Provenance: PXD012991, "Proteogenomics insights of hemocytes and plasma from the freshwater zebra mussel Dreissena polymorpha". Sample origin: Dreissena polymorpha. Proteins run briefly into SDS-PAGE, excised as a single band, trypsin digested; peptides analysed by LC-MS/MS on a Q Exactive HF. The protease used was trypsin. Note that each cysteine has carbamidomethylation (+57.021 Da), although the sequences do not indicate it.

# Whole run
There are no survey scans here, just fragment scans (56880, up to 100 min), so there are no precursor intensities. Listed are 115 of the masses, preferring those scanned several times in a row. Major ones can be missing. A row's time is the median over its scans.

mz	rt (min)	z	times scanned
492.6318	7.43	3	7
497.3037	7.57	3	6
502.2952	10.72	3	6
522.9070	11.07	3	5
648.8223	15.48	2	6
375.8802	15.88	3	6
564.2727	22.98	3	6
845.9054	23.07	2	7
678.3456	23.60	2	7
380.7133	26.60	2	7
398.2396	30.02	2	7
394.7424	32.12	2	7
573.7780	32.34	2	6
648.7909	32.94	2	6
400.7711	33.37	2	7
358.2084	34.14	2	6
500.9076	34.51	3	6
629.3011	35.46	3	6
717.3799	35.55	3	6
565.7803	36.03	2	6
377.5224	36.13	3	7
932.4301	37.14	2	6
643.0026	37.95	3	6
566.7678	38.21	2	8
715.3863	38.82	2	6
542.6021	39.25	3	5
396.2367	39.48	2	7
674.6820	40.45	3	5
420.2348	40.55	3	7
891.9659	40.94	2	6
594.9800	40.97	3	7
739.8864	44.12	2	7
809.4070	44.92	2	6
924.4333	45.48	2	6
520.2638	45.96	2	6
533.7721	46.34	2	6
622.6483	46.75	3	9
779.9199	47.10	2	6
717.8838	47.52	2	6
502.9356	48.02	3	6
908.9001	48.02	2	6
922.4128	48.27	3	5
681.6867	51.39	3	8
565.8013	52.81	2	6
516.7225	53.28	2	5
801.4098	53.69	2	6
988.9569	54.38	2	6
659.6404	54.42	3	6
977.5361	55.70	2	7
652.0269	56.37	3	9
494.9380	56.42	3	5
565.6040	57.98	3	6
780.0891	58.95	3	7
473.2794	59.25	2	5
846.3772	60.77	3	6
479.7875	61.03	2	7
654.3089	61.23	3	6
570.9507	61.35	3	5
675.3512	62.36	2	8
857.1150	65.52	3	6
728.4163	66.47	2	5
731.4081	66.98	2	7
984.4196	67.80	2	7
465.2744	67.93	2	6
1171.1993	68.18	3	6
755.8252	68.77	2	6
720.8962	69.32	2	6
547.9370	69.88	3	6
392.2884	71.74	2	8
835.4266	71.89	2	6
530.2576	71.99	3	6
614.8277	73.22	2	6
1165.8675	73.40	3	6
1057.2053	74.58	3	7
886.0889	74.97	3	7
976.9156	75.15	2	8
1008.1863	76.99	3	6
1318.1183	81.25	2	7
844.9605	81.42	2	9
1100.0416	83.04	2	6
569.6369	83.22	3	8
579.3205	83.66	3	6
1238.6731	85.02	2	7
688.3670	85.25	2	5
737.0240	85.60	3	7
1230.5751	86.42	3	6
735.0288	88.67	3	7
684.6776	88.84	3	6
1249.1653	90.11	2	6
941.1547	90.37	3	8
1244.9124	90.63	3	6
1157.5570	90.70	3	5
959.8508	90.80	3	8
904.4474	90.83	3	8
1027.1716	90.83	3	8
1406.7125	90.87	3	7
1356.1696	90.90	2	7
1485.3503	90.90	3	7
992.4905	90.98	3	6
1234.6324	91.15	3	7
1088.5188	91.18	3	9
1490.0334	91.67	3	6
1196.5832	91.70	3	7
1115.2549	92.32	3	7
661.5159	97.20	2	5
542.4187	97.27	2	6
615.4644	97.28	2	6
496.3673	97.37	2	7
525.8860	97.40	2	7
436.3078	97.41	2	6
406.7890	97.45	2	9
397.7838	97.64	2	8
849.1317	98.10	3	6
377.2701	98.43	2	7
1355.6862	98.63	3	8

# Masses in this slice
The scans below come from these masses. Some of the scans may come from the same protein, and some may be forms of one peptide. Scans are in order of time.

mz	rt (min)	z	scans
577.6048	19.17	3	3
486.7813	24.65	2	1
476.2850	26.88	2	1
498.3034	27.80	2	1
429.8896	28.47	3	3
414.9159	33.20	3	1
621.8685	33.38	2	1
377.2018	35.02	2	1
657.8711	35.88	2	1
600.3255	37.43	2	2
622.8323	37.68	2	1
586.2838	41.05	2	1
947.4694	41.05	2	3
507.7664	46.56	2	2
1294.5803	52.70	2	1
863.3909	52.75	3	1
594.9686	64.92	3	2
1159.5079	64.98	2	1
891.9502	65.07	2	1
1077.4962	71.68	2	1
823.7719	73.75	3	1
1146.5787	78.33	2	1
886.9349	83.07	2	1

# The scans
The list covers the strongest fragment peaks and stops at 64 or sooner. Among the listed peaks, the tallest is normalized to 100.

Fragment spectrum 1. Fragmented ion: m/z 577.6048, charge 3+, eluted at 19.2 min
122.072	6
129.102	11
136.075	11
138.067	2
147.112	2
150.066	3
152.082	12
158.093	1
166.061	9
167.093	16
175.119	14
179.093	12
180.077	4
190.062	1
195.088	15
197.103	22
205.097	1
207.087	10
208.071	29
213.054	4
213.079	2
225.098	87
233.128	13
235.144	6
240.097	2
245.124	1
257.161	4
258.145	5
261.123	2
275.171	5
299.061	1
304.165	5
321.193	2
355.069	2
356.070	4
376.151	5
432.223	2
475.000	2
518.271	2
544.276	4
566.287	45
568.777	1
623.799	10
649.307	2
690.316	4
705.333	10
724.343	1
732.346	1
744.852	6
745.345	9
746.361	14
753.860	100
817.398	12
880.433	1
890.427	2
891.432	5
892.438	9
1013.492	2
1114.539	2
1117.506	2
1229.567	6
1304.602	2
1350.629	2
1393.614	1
Marked peaks: 136.075 is immonium Y; 158.093 is y1-NH3; 175.119 is y1; 197.103 is a2; 207.087 is b2-H2O; 225.098 is b2; 233.128 is internal PY-CO; 245.124 is y2-NH3; 261.123 is internal PY; 376.151 is internal PYD; 518.271 is y4; 566.287 is y10 2+; 623.799 is y11 2+; 649.307 is y5; 690.316 is internal PYDTGR; 705.333 is y12 2+; 744.852 is y13-H2O 2+; 745.345 is y13-NH3 2+; 746.361 is y6; 753.860 is y13 2+; 817.398 is y7; 1013.492 is y9-NH3; 1114.539 is y10-NH3; 1229.567 is y11-NH3
What it could be:
- SHPYDTGRAPMQQSR - confident, 99%

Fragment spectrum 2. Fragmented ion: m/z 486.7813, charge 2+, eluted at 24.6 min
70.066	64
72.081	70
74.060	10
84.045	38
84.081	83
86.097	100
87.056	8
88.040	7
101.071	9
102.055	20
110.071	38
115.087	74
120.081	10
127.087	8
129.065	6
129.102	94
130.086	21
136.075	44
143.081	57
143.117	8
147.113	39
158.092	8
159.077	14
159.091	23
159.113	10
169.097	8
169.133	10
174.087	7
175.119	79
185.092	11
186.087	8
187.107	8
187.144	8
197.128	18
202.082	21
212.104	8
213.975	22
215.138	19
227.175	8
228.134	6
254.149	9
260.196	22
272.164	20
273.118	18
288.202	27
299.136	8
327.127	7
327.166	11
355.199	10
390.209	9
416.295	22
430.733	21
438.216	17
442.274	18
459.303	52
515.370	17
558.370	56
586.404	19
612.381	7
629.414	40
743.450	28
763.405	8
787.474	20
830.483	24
Marked peaks: 72.081 is immonium V; 86.097 is immonium L/I; 87.056 is immonium N; 115.087 is a2; 143.081 is b2; 158.092 is y1-NH3; 159.077 is internal AS; 174.087 is internal SN-CO; 175.119 is y1; 186.087 is internal NA; 202.082 is internal SN; 212.104 is b3-H2O; 273.118 is internal ASN; 288.202 is y2; 327.127 is b4-NH3; 442.274 is y3-NH3; 459.303 is y3; 558.370 is y4; 612.381 is y5-NH3; 629.414 is y5; 743.450 is y6; 830.483 is y7
What it could be:
- AASNAVK(+43.01)IR - probable, 90%

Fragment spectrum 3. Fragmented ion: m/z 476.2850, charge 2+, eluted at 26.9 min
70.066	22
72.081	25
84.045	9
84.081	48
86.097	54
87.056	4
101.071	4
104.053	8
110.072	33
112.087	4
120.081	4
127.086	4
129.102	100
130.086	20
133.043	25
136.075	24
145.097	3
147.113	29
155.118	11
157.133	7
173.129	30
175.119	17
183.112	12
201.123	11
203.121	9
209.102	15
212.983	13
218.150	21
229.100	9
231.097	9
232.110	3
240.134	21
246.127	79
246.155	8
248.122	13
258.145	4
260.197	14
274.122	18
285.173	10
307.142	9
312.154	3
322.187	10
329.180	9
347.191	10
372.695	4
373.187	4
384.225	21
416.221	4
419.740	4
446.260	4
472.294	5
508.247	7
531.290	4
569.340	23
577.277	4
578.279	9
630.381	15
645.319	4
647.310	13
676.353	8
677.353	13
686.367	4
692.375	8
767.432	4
Marked peaks: 84.045 is immonium E-H2O; 84.081 is immonium K-NH3; 86.097 is immonium L/I; 110.072 is immonium H; 129.102 is y1-H2O; 130.086 is y1-NH3; 147.113 is y1; 157.133 is a2; 260.197 is y2; 322.187 is b3; 384.225 is y7 2+; 419.740 is y8 2+; 446.260 is y4; 630.381 is y6; 692.375 is b7
What it could be:
- LAHAIGEIK - confident, 99%

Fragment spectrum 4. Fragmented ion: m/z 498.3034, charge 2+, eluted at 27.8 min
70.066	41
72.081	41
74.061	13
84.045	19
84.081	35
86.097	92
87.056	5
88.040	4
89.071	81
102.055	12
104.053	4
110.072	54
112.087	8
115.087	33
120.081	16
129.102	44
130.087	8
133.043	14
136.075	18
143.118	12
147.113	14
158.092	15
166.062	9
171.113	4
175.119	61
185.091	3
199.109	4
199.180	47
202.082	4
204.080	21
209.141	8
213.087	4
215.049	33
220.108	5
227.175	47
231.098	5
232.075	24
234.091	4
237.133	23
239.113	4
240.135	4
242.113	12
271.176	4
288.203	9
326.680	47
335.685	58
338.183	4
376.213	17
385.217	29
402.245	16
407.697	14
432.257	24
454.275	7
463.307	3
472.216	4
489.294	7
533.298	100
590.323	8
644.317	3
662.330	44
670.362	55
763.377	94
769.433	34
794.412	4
Marked peaks: 72.081 is immonium V; 74.061 is immonium T; 86.097 is immonium L/I; 110.072 is immonium H; 112.087 is immonium R-NH3; 158.092 is y1-NH3; 175.119 is y1; 199.180 is a2; 209.141 is internal VH-CO; 227.175 is b2; 237.133 is internal VH; 239.113 is internal HT; 326.680 is y6-H2O 2+; 335.685 is y6 2+; 338.183 is internal VHT; 376.213 is y7-H2O 2+; 385.217 is y7 2+; 402.245 is b8-H2O 2+; 432.257 is y4; 463.307 is b4; 489.294 is parent-H2O 2+; 670.362 is y6; 769.433 is y7
What it could be:
- LLVHTGVTR - confident, 99%

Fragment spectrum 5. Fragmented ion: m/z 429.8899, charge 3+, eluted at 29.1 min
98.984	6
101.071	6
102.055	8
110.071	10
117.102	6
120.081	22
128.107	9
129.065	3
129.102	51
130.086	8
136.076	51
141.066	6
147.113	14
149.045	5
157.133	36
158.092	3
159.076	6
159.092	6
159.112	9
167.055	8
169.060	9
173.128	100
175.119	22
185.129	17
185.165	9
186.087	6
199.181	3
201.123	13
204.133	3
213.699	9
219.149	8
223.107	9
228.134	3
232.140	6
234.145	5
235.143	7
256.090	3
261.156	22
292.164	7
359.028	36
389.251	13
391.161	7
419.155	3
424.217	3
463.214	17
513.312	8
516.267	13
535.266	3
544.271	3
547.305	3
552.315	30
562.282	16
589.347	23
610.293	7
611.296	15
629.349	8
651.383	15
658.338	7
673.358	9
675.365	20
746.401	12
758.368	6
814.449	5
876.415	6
Marked peaks: 102.055 is immonium E; 129.102 is y1-H2O; 130.086 is y1-NH3; 136.076 is immonium Y; 147.113 is y1; 173.128 is a2; 201.123 is b2; 204.133 is y2; 261.156 is y3; 389.251 is y4; 424.217 is parent-NH3 3+; 535.266 is y10-H2O 2+; 544.271 is y10 2+; 552.315 is y5; 651.383 is y6; 814.449 is y7
What it could be:
- SIEGSYVYKGGK - confident, 99%

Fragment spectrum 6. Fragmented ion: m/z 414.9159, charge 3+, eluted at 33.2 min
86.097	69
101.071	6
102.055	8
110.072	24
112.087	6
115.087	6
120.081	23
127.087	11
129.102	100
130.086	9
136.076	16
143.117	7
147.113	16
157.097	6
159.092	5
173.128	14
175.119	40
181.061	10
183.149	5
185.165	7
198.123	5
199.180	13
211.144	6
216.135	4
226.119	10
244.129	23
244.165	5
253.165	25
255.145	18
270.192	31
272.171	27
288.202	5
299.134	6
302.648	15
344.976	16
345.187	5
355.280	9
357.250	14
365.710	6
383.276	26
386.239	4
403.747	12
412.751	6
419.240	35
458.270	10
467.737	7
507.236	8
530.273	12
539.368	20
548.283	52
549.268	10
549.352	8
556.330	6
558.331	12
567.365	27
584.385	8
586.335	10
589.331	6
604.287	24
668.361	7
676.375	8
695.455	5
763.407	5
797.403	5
Marked peaks: 86.097 is immonium L/I; 102.055 is immonium E; 112.087 is immonium R-NH3; 120.081 is immonium F; 127.087 is b2-NH3 2+; 175.119 is y1; 183.149 is internal IP-CO; 198.123 is internal SK-H2O; 211.144 is internal IP; 216.135 is internal SK; 253.165 is b2-NH3; 255.145 is y2-NH3; 270.192 is b2; 272.171 is y2; 355.280 is a3; 383.276 is b3; 403.747 is b7-H2O 2+; 412.751 is b7 2+; 419.240 is y3; 530.273 is y4-H2O; 539.368 is a5; 548.283 is y4; 549.352 is b5-H2O; 567.365 is b5; 676.375 is y5; 695.455 is b6; 763.407 is y6
What it could be:
- IRIPSKEFPR - confident, 99%

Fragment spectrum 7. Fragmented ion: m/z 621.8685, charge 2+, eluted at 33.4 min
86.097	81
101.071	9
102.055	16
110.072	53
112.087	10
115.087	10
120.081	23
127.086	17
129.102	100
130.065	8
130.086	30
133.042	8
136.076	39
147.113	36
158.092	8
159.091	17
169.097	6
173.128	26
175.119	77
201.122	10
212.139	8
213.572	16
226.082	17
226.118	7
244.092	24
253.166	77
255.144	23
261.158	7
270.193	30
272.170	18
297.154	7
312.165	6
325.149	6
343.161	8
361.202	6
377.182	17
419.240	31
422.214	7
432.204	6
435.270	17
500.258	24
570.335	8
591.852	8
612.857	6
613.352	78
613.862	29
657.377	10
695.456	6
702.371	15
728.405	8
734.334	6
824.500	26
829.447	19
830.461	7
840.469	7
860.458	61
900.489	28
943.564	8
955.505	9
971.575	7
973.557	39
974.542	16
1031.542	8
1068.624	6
Same neutral mass as scan 6, at another charge and at about the same time. Shared peaks include that scan's b2, b6, y1, y2 and y3.
Marked peaks: 86.097 is immonium L/I; 102.055 is immonium E; 112.087 is immonium R-NH3; 120.081 is immonium F; 158.092 is y1-NH3; 175.119 is y1; 253.166 is b2-NH3; 255.144 is y2-NH3; 270.193 is b2; 272.170 is y2; 419.240 is y3; 422.214 is y7-NH3 2+; 612.857 is parent-H2O 2+; 613.352 is parent-NH3 2+; 695.456 is b6; 824.500 is b7; 860.458 is y7; 971.575 is b8; 973.557 is y8; 1068.624 is b9
What it could be:
- IRIPSKEFPR - confident, 99%

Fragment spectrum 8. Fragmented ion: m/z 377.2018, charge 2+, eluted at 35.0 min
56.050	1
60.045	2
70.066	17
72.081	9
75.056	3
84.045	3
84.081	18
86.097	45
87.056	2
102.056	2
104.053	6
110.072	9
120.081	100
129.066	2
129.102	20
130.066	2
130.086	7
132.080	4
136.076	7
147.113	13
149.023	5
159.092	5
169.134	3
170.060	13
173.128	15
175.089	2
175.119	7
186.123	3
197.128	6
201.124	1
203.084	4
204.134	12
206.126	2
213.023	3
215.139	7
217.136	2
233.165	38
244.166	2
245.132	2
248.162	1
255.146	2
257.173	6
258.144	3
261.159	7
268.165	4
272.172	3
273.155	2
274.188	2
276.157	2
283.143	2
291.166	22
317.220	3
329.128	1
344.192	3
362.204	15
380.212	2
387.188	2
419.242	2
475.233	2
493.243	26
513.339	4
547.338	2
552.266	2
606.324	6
Marked peaks: 60.045 is immonium S; 84.081 is immonium K-NH3; 86.097 is immonium L/I; 104.053 is immonium M; 120.081 is immonium F; 129.102 is y1-H2O; 130.086 is y1-NH3; 147.113 is y1; 175.089 is internal MA-CO; 186.123 is y2-H2O; 203.084 is internal MA; 204.134 is y2; 217.136 is internal LM-CO; 233.165 is a2; 245.132 is internal LM; 261.159 is b2; 273.155 is y3-H2O; 291.166 is y3; 344.192 is y4-H2O; 362.204 is y4; 475.233 is y5-H2O; 493.243 is y5; 606.324 is y6
What it could be:
- FLMASGK - confident, 99%

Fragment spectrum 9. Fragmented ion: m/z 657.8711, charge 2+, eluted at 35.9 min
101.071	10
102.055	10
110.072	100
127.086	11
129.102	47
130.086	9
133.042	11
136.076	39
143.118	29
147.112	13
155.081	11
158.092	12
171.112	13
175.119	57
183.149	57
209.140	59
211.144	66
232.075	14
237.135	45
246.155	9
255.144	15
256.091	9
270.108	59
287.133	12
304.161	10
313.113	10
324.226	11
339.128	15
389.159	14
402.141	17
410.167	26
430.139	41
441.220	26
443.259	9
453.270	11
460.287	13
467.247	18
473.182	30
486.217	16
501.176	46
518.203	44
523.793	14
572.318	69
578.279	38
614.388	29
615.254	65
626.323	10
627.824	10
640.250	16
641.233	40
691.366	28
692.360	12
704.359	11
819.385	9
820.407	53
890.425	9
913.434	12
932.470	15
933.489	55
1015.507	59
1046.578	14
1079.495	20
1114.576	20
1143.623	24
Marked peaks: 102.055 is immonium E; 110.072 is immonium H; 143.118 is a2; 158.092 is y1-NH3; 171.112 is b2; 175.119 is y1; 287.133 is y2-NH3; 304.161 is y2; 324.226 is internal PLI; 441.220 is y3; 453.270 is internal PLIE; 467.247 is y7 2+; 523.793 is y8 2+; 572.318 is y9 2+; 578.279 is y4; 691.366 is y5; 820.407 is y6; 933.489 is y7; 1046.578 is y8; 1143.623 is y9
What it could be:
- AVPLIELHHER picked at isotope +1 - confident, 99%

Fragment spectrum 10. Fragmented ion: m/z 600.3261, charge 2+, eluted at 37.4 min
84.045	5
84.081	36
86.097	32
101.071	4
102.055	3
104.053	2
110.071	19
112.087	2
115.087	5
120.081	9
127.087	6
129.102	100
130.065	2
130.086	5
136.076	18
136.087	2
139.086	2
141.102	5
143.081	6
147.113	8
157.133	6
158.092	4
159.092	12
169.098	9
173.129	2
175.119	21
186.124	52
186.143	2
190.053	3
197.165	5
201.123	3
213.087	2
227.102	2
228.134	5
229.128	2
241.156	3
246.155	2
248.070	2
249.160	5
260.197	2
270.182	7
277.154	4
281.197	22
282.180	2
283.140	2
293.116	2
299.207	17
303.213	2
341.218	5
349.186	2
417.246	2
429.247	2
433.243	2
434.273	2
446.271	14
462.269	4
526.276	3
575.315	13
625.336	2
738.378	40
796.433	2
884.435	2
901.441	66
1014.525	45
Marked peaks: 84.045 is immonium E-H2O; 84.081 is immonium K-NH3; 86.097 is immonium L/I; 102.055 is immonium E; 112.087 is immonium R-NH3; 136.076 is immonium Y; 158.092 is y1-NH3; 169.098 is b2-NH3; 173.129 is internal SL-CO; 175.119 is y1; 186.124 is b2; 201.123 is internal SL; 229.128 is y2-NH3; 246.155 is y2; 249.160 is internal LY-CO; 277.154 is internal LY; 281.197 is b3-H2O; 282.180 is b3-NH3; 299.207 is b3; 429.247 is y4-NH3; 434.273 is a4; 446.271 is y4; 462.269 is b4; 575.315 is y5; 625.336 is b5; 738.378 is y6; 901.441 is y7; 1014.525 is y8
What it could be:
- GKLYYESLAR - confident, 99%

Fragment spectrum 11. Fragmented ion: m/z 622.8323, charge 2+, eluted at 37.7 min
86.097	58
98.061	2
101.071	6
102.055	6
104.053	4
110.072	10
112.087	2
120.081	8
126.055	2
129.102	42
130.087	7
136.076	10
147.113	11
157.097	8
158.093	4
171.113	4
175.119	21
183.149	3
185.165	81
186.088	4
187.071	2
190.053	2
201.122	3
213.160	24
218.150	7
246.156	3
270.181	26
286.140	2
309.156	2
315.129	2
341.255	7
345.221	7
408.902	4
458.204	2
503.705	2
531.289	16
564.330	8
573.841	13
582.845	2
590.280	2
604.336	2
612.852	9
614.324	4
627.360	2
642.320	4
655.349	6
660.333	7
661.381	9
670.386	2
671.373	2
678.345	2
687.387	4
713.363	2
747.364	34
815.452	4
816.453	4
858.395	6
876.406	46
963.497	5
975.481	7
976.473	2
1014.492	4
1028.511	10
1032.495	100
Marked peaks: 86.097 is immonium L/I; 102.055 is immonium E; 112.087 is immonium R-NH3; 129.102 is internal GV-CO; 157.097 is internal GV; 158.093 is y1-NH3; 171.113 is internal IG; 175.119 is y1; 185.165 is a2; 187.071 is internal EG; 213.160 is b2; 246.156 is y2; 270.181 is b3; 286.140 is internal GVE; 345.221 is y3; 531.289 is y5; 642.320 is y6-H2O; 660.333 is y6; 747.364 is y7; 858.395 is y8-H2O; 876.406 is y8; 975.481 is y9; 1014.492 is y10-H2O; 1032.495 is y10
What it could be:
- VIGVESEGEVAR - probable, 90%

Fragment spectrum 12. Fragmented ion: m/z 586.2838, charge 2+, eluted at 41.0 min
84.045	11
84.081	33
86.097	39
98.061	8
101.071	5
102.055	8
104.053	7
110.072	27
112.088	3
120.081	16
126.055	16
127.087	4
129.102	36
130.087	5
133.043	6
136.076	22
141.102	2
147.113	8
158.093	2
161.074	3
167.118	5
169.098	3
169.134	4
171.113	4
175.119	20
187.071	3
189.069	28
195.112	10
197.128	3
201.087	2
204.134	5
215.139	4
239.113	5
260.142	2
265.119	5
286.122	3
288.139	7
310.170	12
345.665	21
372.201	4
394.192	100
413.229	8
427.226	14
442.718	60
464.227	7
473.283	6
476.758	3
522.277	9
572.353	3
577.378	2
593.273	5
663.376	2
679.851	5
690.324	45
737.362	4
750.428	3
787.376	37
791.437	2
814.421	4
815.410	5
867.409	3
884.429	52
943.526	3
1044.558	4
Marked peaks: 84.045 is immonium E-H2O; 102.055 is immonium E; 104.053 is immonium M; 112.088 is immonium R-NH3; 158.093 is y1-NH3; 161.074 is a2; 167.118 is internal PP-CO; 169.134 is internal VP-CO; 175.119 is y1; 189.069 is b2; 195.112 is internal PP; 197.128 is internal VP; 260.142 is a3; 288.139 is b3; 345.665 is y6 2+; 394.192 is y7 2+; 442.718 is y8 2+; 464.227 is y4; 593.273 is y5; 690.324 is y6; 787.376 is y7; 867.409 is y8-NH3; 884.429 is y8
What it could be:
- MGVPPPETMGR - confident, 99%

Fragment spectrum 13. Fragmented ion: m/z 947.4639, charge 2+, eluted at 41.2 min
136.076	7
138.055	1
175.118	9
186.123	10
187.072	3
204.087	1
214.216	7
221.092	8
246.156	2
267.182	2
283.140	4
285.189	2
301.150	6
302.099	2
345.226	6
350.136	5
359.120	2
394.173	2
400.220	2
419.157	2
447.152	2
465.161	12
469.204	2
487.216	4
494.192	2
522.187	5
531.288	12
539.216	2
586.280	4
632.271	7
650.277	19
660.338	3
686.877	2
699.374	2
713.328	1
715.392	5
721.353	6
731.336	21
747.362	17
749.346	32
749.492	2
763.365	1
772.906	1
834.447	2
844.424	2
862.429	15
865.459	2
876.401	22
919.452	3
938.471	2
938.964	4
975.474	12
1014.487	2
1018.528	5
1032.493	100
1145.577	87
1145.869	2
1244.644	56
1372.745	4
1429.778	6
Against scan 11, the neutral mass is about 649.26 Da heavier. Recurring here: that scan's y2, y3, y5, y6, y7, y8, y9 and y10. Shifted by that mass: that scan's b2 to 862.429 (b8 here), b3 to 919.452 (b9 here).
Marked peaks: 136.076 is immonium Y; 175.118 is y1; 186.123 is internal GK; 187.072 is internal GE; 221.092 is b2; 246.156 is y2; 285.189 is internal GKV; 301.150 is internal DGK; 302.099 is internal GED; 345.226 is y3; 350.136 is b3; 359.120 is internal GEDG; 400.220 is internal DGKV; 447.152 is b4-H2O; 465.161 is b4; 494.192 is a5; 522.187 is b5; 531.288 is y5; 632.271 is b6-H2O; 650.277 is b6; 660.338 is y6; 686.877 is y13 2+; 715.392 is y14 2+; 721.353 is a7; 731.336 is b7-H2O; 747.362 is y7; 749.346 is b7; 772.906 is y15 2+; 844.424 is b8-H2O; 862.429 is b8; 876.401 is y8; 919.452 is b9; 938.471 is parent-H2O 2+; 938.964 is parent-H2O 2+ iso1; 975.474 is y9; 1014.487 is y10-H2O; 1018.528 is b10; 1032.493 is y10; 1145.577 is y11; 1244.644 is y12; 1372.745 is y13; 1429.778 is y14
What it could be:
- YGEDGKVIGVESEGEVAR - confident, 99%

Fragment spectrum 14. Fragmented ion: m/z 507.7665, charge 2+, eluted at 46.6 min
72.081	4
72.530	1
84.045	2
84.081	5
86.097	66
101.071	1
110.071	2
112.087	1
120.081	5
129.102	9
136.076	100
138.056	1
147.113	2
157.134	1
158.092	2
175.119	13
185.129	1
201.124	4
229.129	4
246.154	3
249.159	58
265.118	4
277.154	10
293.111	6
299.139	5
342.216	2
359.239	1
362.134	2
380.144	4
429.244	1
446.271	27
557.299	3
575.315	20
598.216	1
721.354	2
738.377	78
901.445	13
Compared with scan 10, this peptide measures about 185.12 Da lighter. The peaks in common include scan 10's y1, y2, y4, y5, y6 and y7. Shifted by that mass: that scan's b4 to 277.154 (b2 here).
Marked peaks: 84.045 is immonium E-H2O; 86.097 is immonium L/I; 112.087 is immonium R-NH3; 136.076 is immonium Y; 157.134 is internal LA-CO; 158.092 is y1-NH3; 175.119 is y1; 185.129 is internal LA; 201.124 is internal SL; 229.129 is y2-NH3; 246.154 is y2; 249.159 is a2; 265.118 is internal YE-CO; 277.154 is b2; 293.111 is internal YE; 342.216 is y3-NH3; 359.239 is y3; 362.134 is internal YES-H2O; 380.144 is internal YES; 429.244 is y4-NH3; 446.271 is y4; 557.299 is y5-H2O; 575.315 is y5; 721.354 is y6-NH3; 738.377 is y6; 901.445 is y7
What it could be:
- LYYESLAR - confident, 99%

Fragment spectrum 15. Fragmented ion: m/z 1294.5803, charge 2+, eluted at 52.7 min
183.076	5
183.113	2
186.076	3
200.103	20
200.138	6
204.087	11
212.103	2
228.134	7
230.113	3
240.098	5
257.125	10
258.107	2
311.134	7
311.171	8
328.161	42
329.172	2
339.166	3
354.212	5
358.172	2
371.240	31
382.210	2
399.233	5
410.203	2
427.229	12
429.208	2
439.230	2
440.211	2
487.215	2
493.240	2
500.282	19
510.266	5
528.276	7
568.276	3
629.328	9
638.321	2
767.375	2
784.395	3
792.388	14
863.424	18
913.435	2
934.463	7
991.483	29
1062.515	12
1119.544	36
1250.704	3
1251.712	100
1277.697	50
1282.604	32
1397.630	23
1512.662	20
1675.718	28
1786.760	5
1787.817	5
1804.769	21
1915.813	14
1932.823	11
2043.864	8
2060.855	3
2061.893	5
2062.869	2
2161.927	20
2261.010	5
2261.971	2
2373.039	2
Marked peaks: 183.076 is b2-NH3; 200.103 is b2; 200.138 is internal QV-CO; 212.103 is internal TQ-H2O; 228.134 is internal QV; 230.113 is internal TQ; 240.098 is internal QE-H2O; 257.125 is internal QQ; 258.107 is internal QE; 311.134 is b3-NH3; 328.161 is b3; 354.212 is y3-NH3; 358.172 is internal TQQ; 371.240 is y3; 399.233 is a4; 410.203 is b4-NH3; 427.229 is b4; 487.215 is internal TQQE; 500.282 is y4; 510.266 is b5-H2O; 528.276 is b5; 629.328 is y5; 638.321 is b6-H2O; 784.395 is b7; 792.388 is y6; 863.424 is y7; 913.435 is b8; 934.463 is y8; 991.483 is y9; 1062.515 is y10; 1119.544 is y11; 1282.604 is y12; 1397.630 is y13; 1512.662 is y14; 1675.718 is y15; 1786.760 is y16-H2O; 1804.769 is y16; 1915.813 is y17-NH3; 1932.823 is y17; 2043.864 is y18-NH3; 2161.927 is y19; 2261.010 is y20
What it could be:
- AQQVTQQEYDDYGAGAAYEEPVR - confident, 99%

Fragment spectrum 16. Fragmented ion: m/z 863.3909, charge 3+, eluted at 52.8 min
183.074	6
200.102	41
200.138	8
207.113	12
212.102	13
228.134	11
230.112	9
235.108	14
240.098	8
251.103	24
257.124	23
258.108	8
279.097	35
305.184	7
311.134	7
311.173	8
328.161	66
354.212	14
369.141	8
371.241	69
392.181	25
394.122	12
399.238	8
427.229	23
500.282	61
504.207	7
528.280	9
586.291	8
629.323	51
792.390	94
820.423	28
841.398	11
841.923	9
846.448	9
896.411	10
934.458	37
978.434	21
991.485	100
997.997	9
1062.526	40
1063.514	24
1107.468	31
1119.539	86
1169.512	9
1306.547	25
The same neutral mass as scan 15, in a different charge state and at about the same time. The peaks in common include scan 15's y3, y4, y5, y6, y8, y9, y10 and y11.
Marked peaks: 183.074 is b2-NH3; 200.102 is b2; 200.138 is internal QV-CO; 207.113 is internal AY-CO; 212.102 is internal TQ-H2O; 228.134 is internal QV; 230.112 is internal TQ; 235.108 is internal AY; 240.098 is internal QE-H2O; 251.103 is internal YD-CO; 257.124 is internal QQ; 258.108 is internal QE; 279.097 is internal YD; 311.134 is b3-NH3; 328.161 is b3; 354.212 is y3-NH3; 371.241 is y3; 394.122 is internal YDD; 427.229 is b4; 500.282 is y4; 528.280 is b5; 629.323 is y5; 792.390 is y6; 896.411 is b8-NH3; 934.458 is y8; 991.485 is y9; 1062.526 is y10; 1119.539 is y11; 1306.547 is b11
What it could be:
- AQQVTQQEYDDYGAGAAYEEPVR - confident, 99%

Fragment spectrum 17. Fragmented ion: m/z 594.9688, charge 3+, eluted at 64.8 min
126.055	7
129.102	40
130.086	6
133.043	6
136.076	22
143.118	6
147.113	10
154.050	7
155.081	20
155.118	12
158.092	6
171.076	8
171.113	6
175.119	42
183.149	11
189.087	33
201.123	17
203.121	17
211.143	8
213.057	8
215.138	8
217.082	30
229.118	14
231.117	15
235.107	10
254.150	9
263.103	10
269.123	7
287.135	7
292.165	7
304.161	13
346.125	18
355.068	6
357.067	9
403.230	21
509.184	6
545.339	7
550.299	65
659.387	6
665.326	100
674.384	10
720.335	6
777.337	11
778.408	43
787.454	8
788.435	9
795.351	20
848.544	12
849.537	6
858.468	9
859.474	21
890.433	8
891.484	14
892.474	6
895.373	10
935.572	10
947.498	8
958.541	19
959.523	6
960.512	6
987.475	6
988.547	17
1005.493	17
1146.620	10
Marked peaks: 136.076 is immonium Y; 158.092 is y1-NH3; 175.119 is y1; 183.149 is internal PL-CO; 189.087 is a2; 201.123 is internal ID-CO; 211.143 is internal PL; 217.082 is b2; 229.118 is internal ID; 235.107 is internal DF-CO; 263.103 is internal DF; 287.135 is y2-NH3; 292.165 is internal YK; 304.161 is y2; 346.125 is b3; 403.230 is y3; 509.184 is b4; 550.299 is y4; 665.326 is y5; 777.337 is b7-H2O; 778.408 is y6; 795.351 is b7; 987.475 is b9-H2O; 988.547 is y8; 1005.493 is b9; 1146.620 is y10
What it could be:
- SEEYKSAPLIDFVER - confident, 99%

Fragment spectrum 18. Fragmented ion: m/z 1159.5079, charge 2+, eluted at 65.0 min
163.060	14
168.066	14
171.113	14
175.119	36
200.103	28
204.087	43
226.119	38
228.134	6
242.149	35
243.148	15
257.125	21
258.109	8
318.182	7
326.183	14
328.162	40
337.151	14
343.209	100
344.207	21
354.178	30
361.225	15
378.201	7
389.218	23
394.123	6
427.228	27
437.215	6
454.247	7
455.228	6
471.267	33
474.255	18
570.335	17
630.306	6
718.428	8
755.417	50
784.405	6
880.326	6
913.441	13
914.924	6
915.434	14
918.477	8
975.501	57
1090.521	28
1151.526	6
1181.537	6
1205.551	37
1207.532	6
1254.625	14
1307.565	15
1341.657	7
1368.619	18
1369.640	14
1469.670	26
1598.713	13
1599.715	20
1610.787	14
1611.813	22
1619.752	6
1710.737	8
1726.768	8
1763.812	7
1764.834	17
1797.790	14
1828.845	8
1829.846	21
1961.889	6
Marked peaks: 175.119 is y1; 200.103 is internal AQ; 226.119 is internal QP; 228.134 is internal QV; 257.125 is b2; 258.109 is internal QE; 326.183 is y3-NH3; 343.209 is y3; 394.123 is internal YDD; 471.267 is y4; 570.335 is y5; 755.417 is y7; 918.477 is y8; 975.501 is y9; 1090.521 is y10; 1205.551 is y11; 1368.619 is y12; 1469.670 is y13; 1598.713 is y14; 1599.715 is y14 iso1; 1726.768 is y15; 1797.790 is y16
What it could be:
- QQTYAQETYDDGYGQVQPAR - probable, 90%

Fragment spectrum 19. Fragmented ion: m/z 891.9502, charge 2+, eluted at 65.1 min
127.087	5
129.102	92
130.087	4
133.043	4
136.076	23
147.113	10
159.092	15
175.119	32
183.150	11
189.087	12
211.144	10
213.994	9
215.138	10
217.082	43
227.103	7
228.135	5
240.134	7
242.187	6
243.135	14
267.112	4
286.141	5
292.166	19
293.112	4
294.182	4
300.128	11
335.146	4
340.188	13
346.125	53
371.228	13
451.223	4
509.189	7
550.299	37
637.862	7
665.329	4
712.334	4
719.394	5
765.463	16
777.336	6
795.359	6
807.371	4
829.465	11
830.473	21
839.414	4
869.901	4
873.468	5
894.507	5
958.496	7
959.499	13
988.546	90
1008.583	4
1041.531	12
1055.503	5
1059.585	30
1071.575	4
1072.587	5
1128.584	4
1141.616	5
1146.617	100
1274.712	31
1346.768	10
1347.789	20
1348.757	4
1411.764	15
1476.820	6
The same neutral mass as scan 17, at another charge and at about the same time. The peaks in common include scan 17's b3, b4, b7, y1, y4, y5, y8 and y10.
Marked peaks: 136.076 is immonium Y; 175.119 is y1; 183.150 is internal PL-CO; 189.087 is a2; 211.144 is internal PL; 217.082 is b2; 292.166 is internal YK; 293.112 is internal EY; 346.125 is b3; 509.189 is b4; 550.299 is y4; 637.862 is y11 2+; 665.329 is y5; 719.394 is y12 2+; 777.336 is b7-H2O; 795.359 is b7; 988.546 is y8; 1059.585 is y9; 1146.617 is y10; 1274.712 is y11
What it could be:
- SEEYKSAPLIDFVER - confident, 99%

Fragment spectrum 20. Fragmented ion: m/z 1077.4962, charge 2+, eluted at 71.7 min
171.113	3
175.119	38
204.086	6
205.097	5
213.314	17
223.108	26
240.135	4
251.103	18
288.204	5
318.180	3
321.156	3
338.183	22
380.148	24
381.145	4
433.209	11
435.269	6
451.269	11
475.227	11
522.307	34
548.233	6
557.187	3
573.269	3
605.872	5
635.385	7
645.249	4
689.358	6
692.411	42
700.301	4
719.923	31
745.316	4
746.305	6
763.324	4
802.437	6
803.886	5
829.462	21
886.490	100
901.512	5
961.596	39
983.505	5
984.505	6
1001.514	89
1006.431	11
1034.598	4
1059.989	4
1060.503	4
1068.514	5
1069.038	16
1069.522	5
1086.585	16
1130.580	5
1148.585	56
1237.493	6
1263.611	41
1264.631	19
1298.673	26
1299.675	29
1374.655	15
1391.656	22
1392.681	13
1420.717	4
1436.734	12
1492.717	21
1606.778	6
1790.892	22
Marked peaks: 171.113 is internal GL; 175.119 is y1; 205.097 is b2; 318.180 is b3; 321.156 is y2-NH3; 338.183 is y2; 433.209 is b4; 451.269 is y3; 522.307 is y4; 548.233 is b5; 635.385 is y5; 645.249 is b6-NH3; 692.411 is y6; 745.316 is b7-H2O; 746.305 is b7-NH3; 763.324 is b7; 803.886 is y14 2+; 829.462 is y7; 886.490 is y8; 984.505 is y9-NH3; 1001.514 is y9; 1148.585 is y10; 1263.611 is y11; 1374.655 is y12-NH3; 1391.656 is y12; 1492.717 is y13; 1606.778 is y14
What it could be:
- FGLDDNTQDFN(+0.98)GHGIALYR - confident, 99%

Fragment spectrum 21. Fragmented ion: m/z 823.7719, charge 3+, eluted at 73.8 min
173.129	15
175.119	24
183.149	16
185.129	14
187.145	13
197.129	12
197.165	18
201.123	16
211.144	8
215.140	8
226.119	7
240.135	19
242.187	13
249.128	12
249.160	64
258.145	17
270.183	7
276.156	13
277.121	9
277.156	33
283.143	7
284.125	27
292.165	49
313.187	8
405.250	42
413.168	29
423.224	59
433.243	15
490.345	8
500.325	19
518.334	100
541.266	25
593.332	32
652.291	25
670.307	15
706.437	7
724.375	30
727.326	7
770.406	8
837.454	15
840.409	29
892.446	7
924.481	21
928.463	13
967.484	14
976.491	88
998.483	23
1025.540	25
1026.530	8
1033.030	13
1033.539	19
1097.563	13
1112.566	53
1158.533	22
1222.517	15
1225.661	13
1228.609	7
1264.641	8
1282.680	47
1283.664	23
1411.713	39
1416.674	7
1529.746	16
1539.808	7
Marked peaks: 173.129 is internal LS-CO; 183.149 is internal IP-CO; 201.123 is internal LS; 211.144 is internal IP; 242.187 is internal KI; 249.160 is a2; 258.145 is y2-H2O; 276.156 is y2; 277.121 is internal FE; 277.156 is b2; 284.125 is internal PAD; 292.165 is internal YK; 405.250 is b3; 413.168 is internal PADE; 423.224 is y3; 500.325 is b4-H2O; 518.334 is b4; 541.266 is internal PADEK; 593.332 is y5; 670.307 is internal PADEKE; 724.375 is y6; 770.406 is y14 2+; 837.454 is y7; 892.446 is y16 2+; 924.481 is y8; 976.491 is y18 2+; 1025.540 is y9; 1033.030 is y19 2+; 1033.539 is y19 2+ iso1; 1097.563 is b20 2+; 1112.566 is y10; 1225.661 is y11; 1282.680 is y12; 1411.713 is y13; 1539.808 is y14
What it could be:
- IYKIPADEKEGLSTSLMGIFEK - confident, 99%

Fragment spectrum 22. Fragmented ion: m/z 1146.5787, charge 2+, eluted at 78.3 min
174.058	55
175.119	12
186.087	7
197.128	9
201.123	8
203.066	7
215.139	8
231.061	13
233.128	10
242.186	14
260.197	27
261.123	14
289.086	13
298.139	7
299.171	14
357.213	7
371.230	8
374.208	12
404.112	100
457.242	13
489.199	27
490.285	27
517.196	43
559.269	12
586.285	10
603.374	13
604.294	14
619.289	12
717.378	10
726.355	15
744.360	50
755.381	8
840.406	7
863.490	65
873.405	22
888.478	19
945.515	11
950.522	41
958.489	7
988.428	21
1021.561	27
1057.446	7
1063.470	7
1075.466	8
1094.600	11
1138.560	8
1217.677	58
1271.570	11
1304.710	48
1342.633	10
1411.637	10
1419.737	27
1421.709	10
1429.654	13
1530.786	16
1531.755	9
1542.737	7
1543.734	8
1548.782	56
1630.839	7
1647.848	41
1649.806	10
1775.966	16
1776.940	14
Marked peaks: 174.058 is b1; 197.128 is internal PV; 203.066 is internal DS; 215.139 is internal LT; 231.061 is internal DD; 233.128 is internal PY-CO; 242.186 is y2-H2O; 260.197 is y2; 261.123 is internal PY; 289.086 is b2; 357.213 is internal DIK; 371.230 is y3-H2O; 374.208 is internal PYL; 404.112 is b3; 489.199 is a4; 490.285 is y4; 517.196 is b4; 603.374 is y5; 717.378 is internal PYLTEI; 726.355 is b6-H2O; 744.360 is b6; 863.490 is y7; 873.405 is b7; 888.478 is y16 2+; 950.522 is y8; 988.428 is b8; 1021.561 is y9; 1057.446 is b9-H2O; 1075.466 is b9; 1217.677 is y11; 1271.570 is b11; 1304.710 is y12; 1342.633 is b12; 1411.637 is b13-H2O; 1419.737 is y13; 1429.654 is b13; 1530.786 is y14-H2O; 1531.755 is y14-NH3; 1548.782 is y14; 1630.839 is y15-NH3; 1647.848 is y15; 1775.966 is y16
What it could be:
- (+42.01)-MDDIKVEDSPVASPYLTEIK - probable, 90%

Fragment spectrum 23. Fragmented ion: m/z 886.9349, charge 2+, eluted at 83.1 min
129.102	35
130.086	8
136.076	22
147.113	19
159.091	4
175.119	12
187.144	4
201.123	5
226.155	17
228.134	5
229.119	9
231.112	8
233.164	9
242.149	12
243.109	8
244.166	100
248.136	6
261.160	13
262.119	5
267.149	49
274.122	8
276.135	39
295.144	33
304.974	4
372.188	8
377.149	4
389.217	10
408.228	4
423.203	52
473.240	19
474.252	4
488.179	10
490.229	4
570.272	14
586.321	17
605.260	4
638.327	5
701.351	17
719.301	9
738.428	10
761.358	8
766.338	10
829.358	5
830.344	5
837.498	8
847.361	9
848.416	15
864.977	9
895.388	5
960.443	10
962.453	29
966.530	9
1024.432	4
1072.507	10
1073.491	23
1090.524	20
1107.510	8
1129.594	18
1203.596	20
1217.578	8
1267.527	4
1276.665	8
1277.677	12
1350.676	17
Marked peaks: 129.102 is y1-H2O; 130.086 is y1-NH3; 147.113 is y1; 201.123 is internal DI-CO; 226.155 is y2-H2O; 228.134 is internal IN; 229.119 is internal DI; 233.164 is internal FL-CO; 242.149 is internal LQ; 243.109 is internal QN; 244.166 is y2; 261.160 is internal FL; 262.119 is internal NF; 267.149 is a2; 276.135 is internal FQ; 295.144 is b2; 377.149 is internal NFD; 389.217 is internal QFL; 423.203 is b3; 473.240 is y4; 490.229 is internal NFDI; 570.272 is b4; 586.321 is y5; 701.351 is y6; 848.416 is y7; 962.453 is y8; 1072.507 is b8; 1073.491 is y9-NH3; 1090.524 is y9; 1203.596 is y10; 1350.676 is y11
What it could be:
- FFQFLQNFDINDPK - confident, 99%

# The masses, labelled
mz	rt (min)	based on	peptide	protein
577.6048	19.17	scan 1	SHPYDTGRAPMQQSR	K Homology domain-containing protein (A0A9D4BAU4)
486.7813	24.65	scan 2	AASNAVK(+43.01)IR	K Homology domain-containing protein (A0A9D4BAU4)
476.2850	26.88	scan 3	LAHAIGEIK	K Homology domain-containing protein (A0A9D4BAU4)
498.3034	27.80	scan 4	LLVHTGVTR	Rab GDP dissociation inhibitor (A0A9D4GSZ6)
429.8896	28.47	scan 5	SIEGSYVYKGGK	Rab GDP dissociation inhibitor (A0A9D4GSZ6)
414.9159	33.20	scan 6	IRIPSKEFPR	K Homology domain-containing protein (A0A9D4BAU4)
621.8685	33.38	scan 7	IRIPSKEFPR	K Homology domain-containing protein (A0A9D4BAU4)
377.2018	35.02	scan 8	FLMASGK	Rab GDP dissociation inhibitor (A0A9D4GSZ6)
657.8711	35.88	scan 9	AVPLIELHHER picked at isotope +1	K Homology domain-containing protein (A0A9D4BAU4)
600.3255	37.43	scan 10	GKLYYESLAR	Rab GDP dissociation inhibitor (A0A9D4GSZ6)
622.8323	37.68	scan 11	VIGVESEGEVAR	Rab GDP dissociation inhibitor (A0A9D4GSZ6)
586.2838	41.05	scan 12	MGVPPPETMGR	Rab GDP dissociation inhibitor (A0A9D4GSZ6)
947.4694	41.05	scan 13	YGEDGKVIGVESEGEVAR	Rab GDP dissociation inhibitor (A0A9D4GSZ6)
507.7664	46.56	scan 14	LYYESLAR	Rab GDP dissociation inhibitor (A0A9D4GSZ6)
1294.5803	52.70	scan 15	AQQVTQQEYDDYGAGAAYEEPVR	K Homology domain-containing protein (A0A9D4BAU4)
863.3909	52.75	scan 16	AQQVTQQEYDDYGAGAAYEEPVR	K Homology domain-containing protein (A0A9D4BAU4)
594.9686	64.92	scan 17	SEEYKSAPLIDFVER	Rab GDP dissociation inhibitor (A0A9D4GSZ6)
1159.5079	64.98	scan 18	QQTYAQETYDDGYGQVQPAR	K Homology domain-containing protein (A0A9D4BAU4)
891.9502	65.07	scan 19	SEEYKSAPLIDFVER	Rab GDP dissociation inhibitor (A0A9D4GSZ6)
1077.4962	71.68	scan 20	FGLDDNTQDFN(+0.98)GHGIALYR	Rab GDP dissociation inhibitor (A0A9D4GSZ6)
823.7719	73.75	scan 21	IYKIPADEKEGLSTSLMGIFEK	Rab GDP dissociation inhibitor (A0A9D4GSZ6)
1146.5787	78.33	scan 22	(+42.01)-MDDIKVEDSPVASPYLTEIK	K Homology domain-containing protein (A0A9D4BAU4)
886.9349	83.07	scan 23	FFQFLQNFDINDPK	Rab GDP dissociation inhibitor (A0A9D4GSZ6)

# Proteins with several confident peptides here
- Scans 1, 2, 3, 6, 7, 9, 15, 16, 18 and 22: 8 peptides of K Homology domain-containing protein (DPMN_083149, A0A9D4BAU4). These scans cover residues 1-20, 53-80, 154-162, 337-359, 371-390 and 461-475 of its 626 residues.
- Scans 4, 5, 8, 10, 11, 12, 13, 14, 17, 19, 20, 21 and 23: 12 peptides of Rab GDP dissociation inhibitor (DPMN_121140, A0A9D4GSZ6). These scans cover residues 58-68, 80-86, 90-98, 104-137, 143-156, 175-218 and 260-277 of its 443 residues.